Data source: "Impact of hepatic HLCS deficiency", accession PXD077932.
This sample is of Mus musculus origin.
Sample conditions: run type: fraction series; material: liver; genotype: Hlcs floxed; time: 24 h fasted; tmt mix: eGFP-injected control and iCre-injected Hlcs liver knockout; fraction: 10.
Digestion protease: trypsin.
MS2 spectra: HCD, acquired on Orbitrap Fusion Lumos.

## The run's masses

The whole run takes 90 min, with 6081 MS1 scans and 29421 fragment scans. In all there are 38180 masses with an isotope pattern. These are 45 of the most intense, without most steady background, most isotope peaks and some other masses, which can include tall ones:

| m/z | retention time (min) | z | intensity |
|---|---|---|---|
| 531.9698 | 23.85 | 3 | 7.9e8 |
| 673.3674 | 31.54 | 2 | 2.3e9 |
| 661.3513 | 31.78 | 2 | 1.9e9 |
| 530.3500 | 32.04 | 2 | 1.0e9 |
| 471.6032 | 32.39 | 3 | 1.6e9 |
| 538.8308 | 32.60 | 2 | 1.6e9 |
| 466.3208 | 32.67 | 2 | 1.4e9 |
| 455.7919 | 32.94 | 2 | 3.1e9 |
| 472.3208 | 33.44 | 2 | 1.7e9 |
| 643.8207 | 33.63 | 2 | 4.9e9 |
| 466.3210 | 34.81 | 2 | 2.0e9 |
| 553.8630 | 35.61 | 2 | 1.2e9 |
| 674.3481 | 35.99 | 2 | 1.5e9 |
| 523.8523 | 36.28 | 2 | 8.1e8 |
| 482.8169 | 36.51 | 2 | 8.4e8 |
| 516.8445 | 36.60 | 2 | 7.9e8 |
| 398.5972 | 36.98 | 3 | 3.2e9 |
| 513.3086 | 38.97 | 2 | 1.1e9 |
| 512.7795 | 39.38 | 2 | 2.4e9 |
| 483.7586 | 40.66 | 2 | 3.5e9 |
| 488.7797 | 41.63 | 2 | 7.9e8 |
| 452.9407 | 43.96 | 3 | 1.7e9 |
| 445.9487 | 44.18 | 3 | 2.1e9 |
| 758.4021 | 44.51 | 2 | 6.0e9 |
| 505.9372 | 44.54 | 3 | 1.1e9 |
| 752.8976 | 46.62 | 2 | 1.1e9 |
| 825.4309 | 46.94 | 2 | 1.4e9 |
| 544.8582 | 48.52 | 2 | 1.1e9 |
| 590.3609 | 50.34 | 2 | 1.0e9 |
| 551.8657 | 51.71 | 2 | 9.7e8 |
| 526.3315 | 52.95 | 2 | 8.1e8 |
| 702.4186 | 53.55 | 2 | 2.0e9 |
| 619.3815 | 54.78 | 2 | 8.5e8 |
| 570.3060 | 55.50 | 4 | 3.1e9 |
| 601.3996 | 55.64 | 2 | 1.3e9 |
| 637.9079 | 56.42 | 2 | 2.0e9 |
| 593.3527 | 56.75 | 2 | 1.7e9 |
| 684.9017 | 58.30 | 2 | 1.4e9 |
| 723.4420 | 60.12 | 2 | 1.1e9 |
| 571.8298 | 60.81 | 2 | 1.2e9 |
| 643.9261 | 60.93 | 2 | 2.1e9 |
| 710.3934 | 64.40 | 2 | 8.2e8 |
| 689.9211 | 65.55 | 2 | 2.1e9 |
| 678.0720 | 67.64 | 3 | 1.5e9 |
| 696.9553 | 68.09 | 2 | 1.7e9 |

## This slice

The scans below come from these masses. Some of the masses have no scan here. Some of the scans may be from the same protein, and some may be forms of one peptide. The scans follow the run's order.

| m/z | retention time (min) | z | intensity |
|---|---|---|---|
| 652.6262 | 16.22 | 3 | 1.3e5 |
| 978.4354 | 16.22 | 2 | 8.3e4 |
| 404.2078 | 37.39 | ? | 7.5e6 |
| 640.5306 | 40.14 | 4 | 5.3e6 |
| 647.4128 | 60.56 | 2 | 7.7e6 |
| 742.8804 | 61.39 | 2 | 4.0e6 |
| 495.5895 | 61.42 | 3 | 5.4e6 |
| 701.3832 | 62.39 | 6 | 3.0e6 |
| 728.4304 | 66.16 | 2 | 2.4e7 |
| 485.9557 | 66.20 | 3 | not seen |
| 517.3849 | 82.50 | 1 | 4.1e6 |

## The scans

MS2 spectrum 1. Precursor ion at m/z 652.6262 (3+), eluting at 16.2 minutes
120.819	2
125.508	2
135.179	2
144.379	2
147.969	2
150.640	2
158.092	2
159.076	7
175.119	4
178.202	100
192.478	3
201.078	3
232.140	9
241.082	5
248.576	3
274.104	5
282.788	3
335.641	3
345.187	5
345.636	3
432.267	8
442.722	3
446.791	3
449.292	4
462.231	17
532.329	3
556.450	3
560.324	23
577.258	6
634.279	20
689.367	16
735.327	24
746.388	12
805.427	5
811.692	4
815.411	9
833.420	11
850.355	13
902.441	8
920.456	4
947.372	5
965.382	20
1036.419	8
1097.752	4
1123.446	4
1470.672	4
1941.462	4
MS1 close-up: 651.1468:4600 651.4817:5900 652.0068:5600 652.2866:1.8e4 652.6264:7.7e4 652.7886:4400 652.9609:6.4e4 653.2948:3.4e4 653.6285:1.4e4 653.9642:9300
Peptide candidates: {"(tmt)-TTQEGSSADDTGDTEGR": "very high"}
Source protein: Transcriptional regulator ATRX (Atrx, Q61687)
What each peak is:
y(1) 175.119
y(2) 232.140
y(4) 462.231
y(5) 577.258
y(6) 634.279
y(7) 735.327
y(8) 850.355
y(9) 965.382
y(10) 1036.419
y(11) 1123.446
b(2) 432.267
b(3) 560.324
b(4) 689.367
b(5) 746.388
b(6) 833.420
b(7) 920.456
y(1)-NH3 158.092
y(9)-H2O 947.372
b(6)-H2O 815.411
b(7)-H2O 902.441
a(3) 532.329
a(6) 805.427
internal-SA 159.076
internal-EGS 274.104

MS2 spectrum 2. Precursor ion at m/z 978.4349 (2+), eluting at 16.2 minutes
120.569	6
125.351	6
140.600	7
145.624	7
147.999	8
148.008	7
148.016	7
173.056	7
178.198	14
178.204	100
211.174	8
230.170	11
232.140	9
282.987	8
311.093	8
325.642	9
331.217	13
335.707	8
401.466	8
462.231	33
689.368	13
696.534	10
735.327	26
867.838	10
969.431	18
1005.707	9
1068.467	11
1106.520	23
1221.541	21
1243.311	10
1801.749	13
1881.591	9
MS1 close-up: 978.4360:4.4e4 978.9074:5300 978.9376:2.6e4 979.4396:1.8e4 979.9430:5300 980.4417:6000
Same neutral mass as scan 1, at another charge and at about the same time. The peaks in common include scan 1's b(4), y(2), y(4) and y(7).
Peptide candidates: {"(tmt)-TTQEGSSADDTGDTEGR": "high"}
Source protein: Transcriptional regulator ATRX (Atrx, Q61687)
What each peak is:
y(2) 232.140
y(4) 462.231
y(7) 735.327
b(1) 331.217
b(4) 689.368
b(9) 1106.520
b(10) 1221.541
p-H2O²⁺ 969.431
tag ion 230.170

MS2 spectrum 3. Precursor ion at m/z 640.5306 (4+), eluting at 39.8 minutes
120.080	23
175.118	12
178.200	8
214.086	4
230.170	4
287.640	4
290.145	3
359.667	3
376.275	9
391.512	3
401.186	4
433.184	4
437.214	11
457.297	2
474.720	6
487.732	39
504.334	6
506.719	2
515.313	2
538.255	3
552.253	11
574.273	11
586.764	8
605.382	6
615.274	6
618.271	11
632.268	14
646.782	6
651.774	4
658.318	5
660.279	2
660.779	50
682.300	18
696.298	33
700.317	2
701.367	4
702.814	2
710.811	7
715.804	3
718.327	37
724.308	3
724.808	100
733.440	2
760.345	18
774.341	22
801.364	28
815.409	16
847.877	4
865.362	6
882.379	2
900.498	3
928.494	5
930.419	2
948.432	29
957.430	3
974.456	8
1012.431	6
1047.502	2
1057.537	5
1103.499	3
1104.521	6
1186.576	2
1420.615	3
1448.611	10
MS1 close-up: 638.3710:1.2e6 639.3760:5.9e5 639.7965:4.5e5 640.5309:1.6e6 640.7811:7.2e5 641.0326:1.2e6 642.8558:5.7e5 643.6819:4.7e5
Peptide candidates: {"(tmt)-REC(cam)PSDEC(cam)GAGVFM(ox)GSHFDR": "very high"}
Source protein: Ubiquitin-ribosomal protein eS31 fusion protein (Rps27a, P62983)
What each peak is:
y(1) 175.118
y(2) 290.145
y(3) 437.214
y(4) 574.273
y(4)²⁺ 287.640
y(6) 718.327
y(6)²⁺ 359.667
y(7) 865.362
y(7)²⁺ 433.184
y(8) 1012.431
y(8)²⁺ 506.719
b(2) 515.313
b(6) 974.456
b(6)²⁺ 487.732
b(7) 1103.499
b(7)²⁺ 552.253
b(8)²⁺ 632.268
b(9)²⁺ 660.779
b(10)²⁺ 696.298
b(11) 1448.611
b(11)²⁺ 724.808
b(12)²⁺ 774.341
b(13)²⁺ 847.877
y(6)-H2O 700.317
y(7)-CH4SO 801.364
y(7)-CH4SO²⁺ 401.186
y(8)-CH4SO 948.432
y(8)-CH4SO²⁺ 474.720
y(9)-CH4SO 1047.502
y(10)-CH4SO 1104.521
b(3)-NH3 658.318
b(6)-NH3 957.430
b(9)-H2O²⁺ 651.774
b(11)-H2O²⁺ 715.804
a(11) 1420.615
F immonium 120.080
tag ion 230.170

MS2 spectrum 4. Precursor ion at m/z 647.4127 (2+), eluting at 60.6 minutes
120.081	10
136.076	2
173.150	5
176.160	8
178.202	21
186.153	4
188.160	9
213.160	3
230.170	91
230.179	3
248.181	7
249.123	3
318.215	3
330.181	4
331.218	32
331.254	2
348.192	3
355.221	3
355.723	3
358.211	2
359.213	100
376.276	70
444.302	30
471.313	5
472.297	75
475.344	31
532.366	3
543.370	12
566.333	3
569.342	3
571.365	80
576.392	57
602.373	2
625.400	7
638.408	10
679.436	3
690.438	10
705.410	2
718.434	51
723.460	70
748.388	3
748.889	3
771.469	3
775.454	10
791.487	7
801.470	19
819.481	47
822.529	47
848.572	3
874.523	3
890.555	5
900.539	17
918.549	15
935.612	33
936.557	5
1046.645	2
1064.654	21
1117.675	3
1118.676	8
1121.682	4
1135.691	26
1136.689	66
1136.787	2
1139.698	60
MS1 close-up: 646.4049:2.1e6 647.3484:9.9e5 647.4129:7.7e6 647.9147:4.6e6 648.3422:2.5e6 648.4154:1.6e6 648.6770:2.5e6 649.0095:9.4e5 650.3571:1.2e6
Peptide candidates: {"(tmt)-EIVFTVK(tmt)": "very high"}
Source protein: Lathosterol oxidase (Sc5d, O88822)
What each peak is:
y(1) 376.276
y(2) 475.344
y(3) 576.392
y(4) 723.460
y(5) 822.529
y(6) 935.612
b(1) 359.213
b(2) 472.297
b(3) 571.365
b(4) 718.434
b(5) 819.481
b(6) 918.549
b(5)-H2O 801.470
b(6)-H2O 900.539
a(1) 331.218
a(2) 444.302
a(3) 543.370
a(4) 690.438
a(5) 791.487
a(6) 890.555
p-H2O²⁺ 638.408
internal-IV 213.160
internal-FT 249.123
internal-VFT-H2O 330.181
internal-VFT 348.192
F immonium 120.081
tag ion 230.170

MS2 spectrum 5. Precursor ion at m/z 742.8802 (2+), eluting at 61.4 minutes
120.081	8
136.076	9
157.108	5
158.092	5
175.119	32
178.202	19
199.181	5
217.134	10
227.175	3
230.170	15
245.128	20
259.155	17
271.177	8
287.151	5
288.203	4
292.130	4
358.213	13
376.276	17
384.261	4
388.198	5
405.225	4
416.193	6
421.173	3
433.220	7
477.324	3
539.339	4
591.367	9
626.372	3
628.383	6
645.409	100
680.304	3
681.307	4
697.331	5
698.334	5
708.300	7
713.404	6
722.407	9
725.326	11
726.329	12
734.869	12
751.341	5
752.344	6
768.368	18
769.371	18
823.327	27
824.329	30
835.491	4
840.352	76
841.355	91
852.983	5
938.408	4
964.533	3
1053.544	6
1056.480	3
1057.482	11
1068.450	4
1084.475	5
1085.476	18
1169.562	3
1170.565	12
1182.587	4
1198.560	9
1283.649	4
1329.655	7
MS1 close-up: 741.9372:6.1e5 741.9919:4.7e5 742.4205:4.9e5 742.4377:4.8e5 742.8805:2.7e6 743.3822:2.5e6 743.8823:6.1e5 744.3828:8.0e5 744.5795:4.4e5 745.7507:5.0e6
Peptide candidates: {"RFEYEDPFLIR": "very high"}
Source protein: Cytochrome P450 2D9 (Cyp2d9, P11714)
What each peak is:
y(1) 175.119
y(2) 288.203
y(5) 645.409
b(3) 433.220
b(5) 725.326
b(6) 840.352
b(8) 1084.475
y(1)-H2O 157.108
y(1)-NH3 158.092
y(2)-NH3 271.177
y(3)-NH3 384.261
y(5)-NH3 628.383
b(2)-NH3 287.151
b(3)-NH3 416.193
b(5)-NH3 708.300
b(6)-NH3 823.327
a(3) 405.225
a(5) 697.331
a(8) 1056.480
internal-LI-CO 199.181
internal-PF-CO 217.134
internal-LI 227.175
internal-PF 245.128
internal-PFL 358.213
F immonium 120.081
Y immonium 136.076

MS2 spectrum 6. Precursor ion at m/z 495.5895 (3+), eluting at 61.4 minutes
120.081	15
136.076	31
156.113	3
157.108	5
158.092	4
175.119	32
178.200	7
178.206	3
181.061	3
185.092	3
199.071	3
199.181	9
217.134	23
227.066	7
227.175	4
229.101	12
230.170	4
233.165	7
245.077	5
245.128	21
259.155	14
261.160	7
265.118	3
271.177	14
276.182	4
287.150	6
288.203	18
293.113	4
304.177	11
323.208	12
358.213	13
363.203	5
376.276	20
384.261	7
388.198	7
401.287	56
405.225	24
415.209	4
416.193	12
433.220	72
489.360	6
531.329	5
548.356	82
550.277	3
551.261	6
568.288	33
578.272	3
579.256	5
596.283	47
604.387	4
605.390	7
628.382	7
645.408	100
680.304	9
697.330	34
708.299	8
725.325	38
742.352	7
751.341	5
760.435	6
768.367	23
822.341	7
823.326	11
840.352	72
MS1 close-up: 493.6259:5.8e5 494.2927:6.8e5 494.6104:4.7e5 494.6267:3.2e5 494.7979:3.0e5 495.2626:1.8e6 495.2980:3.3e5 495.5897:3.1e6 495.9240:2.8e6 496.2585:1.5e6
Same neutral mass as scan 5, in a different charge state and at about the same time. Recurring here: that scan's b(3), b(5), b(6), y(1), y(2) and y(5).
Peptide candidates: {"RFEYEDPFLIR": "very high"}
Source protein: Cytochrome P450 2D9 (Cyp2d9, P11714)
What each peak is:
y(1) 175.119
y(2) 288.203
y(3) 401.287
y(4) 548.356
y(5) 645.408
y(5)²⁺ 323.208
y(6) 760.435
b(2) 304.177
b(3) 433.220
b(4) 596.283
b(5) 725.325
b(6) 840.352
y(1)-H2O 157.108
y(1)-NH3 158.092
y(2)-NH3 271.177
y(3)-NH3 384.261
y(4)-NH3 531.329
y(5)-NH3 628.382
b(2)-NH3 287.150
b(3)-H2O 415.209
b(3)-NH3 416.193
b(4)-H2O 578.272
b(4)-NH3 579.256
b(5)-NH3 708.299
b(6)-H2O 822.341
b(6)-NH3 823.326
a(2) 276.182
a(3) 405.225
a(4) 568.288
a(5) 697.330
internal-LI-CO 199.181
internal-PF-CO 217.134
internal-ED-H2O 227.066
internal-LI 227.175
internal-FL-CO 233.165
internal-ED 245.077
internal-PF 245.128
internal-FL 261.160
internal-EY-CO 265.118
internal-EY 293.113
internal-PFL 358.213
F immonium 120.081
Y immonium 136.076

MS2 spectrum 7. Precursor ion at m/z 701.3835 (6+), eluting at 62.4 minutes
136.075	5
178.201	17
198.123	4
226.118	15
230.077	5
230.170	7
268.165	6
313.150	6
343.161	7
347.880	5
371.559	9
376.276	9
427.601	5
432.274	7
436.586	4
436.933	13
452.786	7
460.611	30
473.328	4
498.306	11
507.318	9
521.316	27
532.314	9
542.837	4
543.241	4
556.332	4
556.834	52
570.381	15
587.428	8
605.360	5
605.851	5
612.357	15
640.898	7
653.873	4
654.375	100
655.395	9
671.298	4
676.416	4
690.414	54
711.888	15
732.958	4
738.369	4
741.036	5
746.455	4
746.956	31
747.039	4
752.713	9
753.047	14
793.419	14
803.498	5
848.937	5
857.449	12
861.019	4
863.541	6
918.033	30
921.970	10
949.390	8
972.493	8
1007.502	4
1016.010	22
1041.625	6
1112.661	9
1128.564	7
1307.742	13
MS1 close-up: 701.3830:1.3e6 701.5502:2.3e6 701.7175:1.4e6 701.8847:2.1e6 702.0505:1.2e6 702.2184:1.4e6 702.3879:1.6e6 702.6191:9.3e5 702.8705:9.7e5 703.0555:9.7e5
Peptide candidates: {"(tmt)-K(tmt)PGYHAPVALLNDIPQSTEQYDPFAEHRPPK(tmt)": "very high"}
Source protein: Splicing factor 3B subunit 1 (Sf3b1, Q99NB9)
What each peak is:
y(1) 376.276
y(2) 473.328
y(3) 570.381
y(5) 863.541
y(5)²⁺ 432.274
y(7)²⁺ 532.314
y(8)²⁺ 605.851
y(9) 1307.742
y(9)²⁺ 654.375
y(9)³⁺ 436.586
y(10)²⁺ 711.888
y(11)²⁺ 793.419
y(12)²⁺ 857.449
y(13)²⁺ 921.970
y(14)²⁺ 972.493
y(15)²⁺ 1016.010
y(17)²⁺ 1128.564
y(17)³⁺ 752.713
b(1) 587.428
b(4)²⁺ 452.786
b(5) 1041.625
b(5)²⁺ 521.316
b(5)³⁺ 347.880
b(6) 1112.661
b(6)²⁺ 556.834
b(6)³⁺ 371.559
b(7)²⁺ 605.360
b(8)³⁺ 436.933
b(9)²⁺ 690.414
b(9)³⁺ 460.611
b(10)²⁺ 746.956
b(10)³⁺ 498.306
b(11)²⁺ 803.498
b(13)²⁺ 918.033
b(13)³⁺ 612.357
y(12)-NH3²⁺ 848.937
y(15)-NH3²⁺ 1007.502
internal-PQ-CO 198.123
internal-PQ 226.118
internal-ND 230.077
internal-APV 268.165
internal-PQS 313.150
internal-LND 343.161
internal-PQSTE 543.241
internal-PQSTEQ 671.298
internal-PFAEHR 738.369
Y immonium 136.075
tag ion 230.170
y(17)³⁺+i 753.047

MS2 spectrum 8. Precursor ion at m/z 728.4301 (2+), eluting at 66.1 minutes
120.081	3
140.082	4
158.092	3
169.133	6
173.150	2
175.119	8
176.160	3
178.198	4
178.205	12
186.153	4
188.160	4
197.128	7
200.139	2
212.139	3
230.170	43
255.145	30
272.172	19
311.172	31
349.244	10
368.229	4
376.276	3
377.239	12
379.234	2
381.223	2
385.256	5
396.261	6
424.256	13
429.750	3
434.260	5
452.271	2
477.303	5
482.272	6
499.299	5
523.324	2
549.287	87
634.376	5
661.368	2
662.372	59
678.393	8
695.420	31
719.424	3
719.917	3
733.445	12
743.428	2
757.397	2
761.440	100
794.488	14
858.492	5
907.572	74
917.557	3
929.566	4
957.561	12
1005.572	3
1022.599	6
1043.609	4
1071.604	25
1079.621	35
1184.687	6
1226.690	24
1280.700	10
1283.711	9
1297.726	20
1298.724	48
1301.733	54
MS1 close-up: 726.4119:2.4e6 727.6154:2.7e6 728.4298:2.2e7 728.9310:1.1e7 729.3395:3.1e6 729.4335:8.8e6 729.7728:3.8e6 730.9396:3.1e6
Peptide candidates: {"(tmt)-FGDIVPVNLPR": "very high"}
Source protein: Cytochrome P450 2D9 (Cyp2d9, P11714)
What each peak is:
y(1) 175.119
y(2) 272.172
y(3) 385.256
y(4) 499.299
y(6) 695.420
y(7) 794.488
y(8) 907.572
y(9) 1022.599
y(10) 1079.621
b(1) 377.239
b(2) 434.260
b(3) 549.287
b(4) 662.372
b(5) 761.440
b(6) 858.492
b(7) 957.561
b(8) 1071.604
b(9) 1184.687
y(1)-NH3 158.092
y(2)-NH3 255.145
y(3)-NH3 368.229
y(4)-NH3 482.272
y(6)-NH3 678.393
y(9)-NH3 1005.572
b(5)-H2O 743.428
a(1) 349.244
a(4) 634.376
a(5) 733.445
a(7) 929.566
a(8) 1043.609
p-H2O²⁺ 719.424
p-NH3²⁺ 719.917
internal-VP-CO 169.133
internal-VP 197.128
internal-PVN 311.172
internal-PVNL 424.256
F immonium 120.081
tag ion 230.170

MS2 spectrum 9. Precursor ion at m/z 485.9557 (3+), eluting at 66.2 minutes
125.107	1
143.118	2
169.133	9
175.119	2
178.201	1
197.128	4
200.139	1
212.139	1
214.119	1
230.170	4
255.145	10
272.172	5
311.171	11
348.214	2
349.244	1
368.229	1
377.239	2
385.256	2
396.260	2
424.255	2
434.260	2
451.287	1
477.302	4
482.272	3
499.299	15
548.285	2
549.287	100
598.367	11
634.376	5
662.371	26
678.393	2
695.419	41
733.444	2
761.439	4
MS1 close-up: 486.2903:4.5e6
Same neutral mass as scan 8, in a different charge state and at about the same time. Shared peaks include scan 8's b(3), b(4), b(5), y(1), y(2), y(3), y(4) and y(6).
Peptide candidates: {"(tmt)-FGDIVPVNLPR": "very high"}
Source protein: Cytochrome P450 2D9 (Cyp2d9, P11714)
What each peak is:
y(1) 175.119
y(2) 272.172
y(3) 385.256
y(4) 499.299
y(5) 598.367
y(6) 695.419
y(6)²⁺ 348.214
b(1) 377.239
b(2) 434.260
b(3) 549.287
b(4) 662.371
b(5) 761.439
y(2)-NH3 255.145
y(3)-NH3 368.229
y(4)-NH3 482.272
y(6)-NH3 678.393
a(1) 349.244
a(4) 634.376
a(5) 733.444
internal-VP-CO 169.133
internal-VP 197.128
internal-VN 214.119
internal-PVN 311.171
internal-PVNL 424.255
tag ion 230.170

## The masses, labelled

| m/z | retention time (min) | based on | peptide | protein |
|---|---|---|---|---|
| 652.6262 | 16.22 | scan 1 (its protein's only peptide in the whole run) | (tmt)-TTQEGSSADDTGDTEGR | Atrx (rests on one peptide) |
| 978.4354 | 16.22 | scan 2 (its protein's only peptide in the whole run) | (tmt)-TTQEGSSADDTGDTEGR | Atrx (rests on one peptide) |
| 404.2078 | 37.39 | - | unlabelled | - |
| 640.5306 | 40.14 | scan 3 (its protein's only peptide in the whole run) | (tmt)-REC(cam)PSDEC(cam)GAGVFM(ox)GSHFDR | Rps27a (rests on one peptide) |
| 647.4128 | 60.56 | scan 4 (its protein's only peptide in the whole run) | (tmt)-EIVFTVK(tmt) | Sc5d (rests on one peptide) |
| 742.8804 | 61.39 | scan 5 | RFEYEDPFLIR | Cyp2d9 |
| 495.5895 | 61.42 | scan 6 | RFEYEDPFLIR | Cyp2d9 |
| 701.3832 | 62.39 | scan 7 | (tmt)-K(tmt)PGYHAPVALLNDIPQSTEQYDPFAEHRPPK(tmt) | Sf3b1 |
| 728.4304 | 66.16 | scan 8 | (tmt)-FGDIVPVNLPR | Cyp2d9 |
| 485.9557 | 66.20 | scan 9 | (tmt)-FGDIVPVNLPR | Cyp2d9 |
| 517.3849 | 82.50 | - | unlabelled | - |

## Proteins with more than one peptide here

- Scans 5, 6, 8 and 9: 2 peptides of Cytochrome P450 2D9 (Cyp2d9, P11714). These scans cover residues 197-207 and 369-379 of its 504 residues.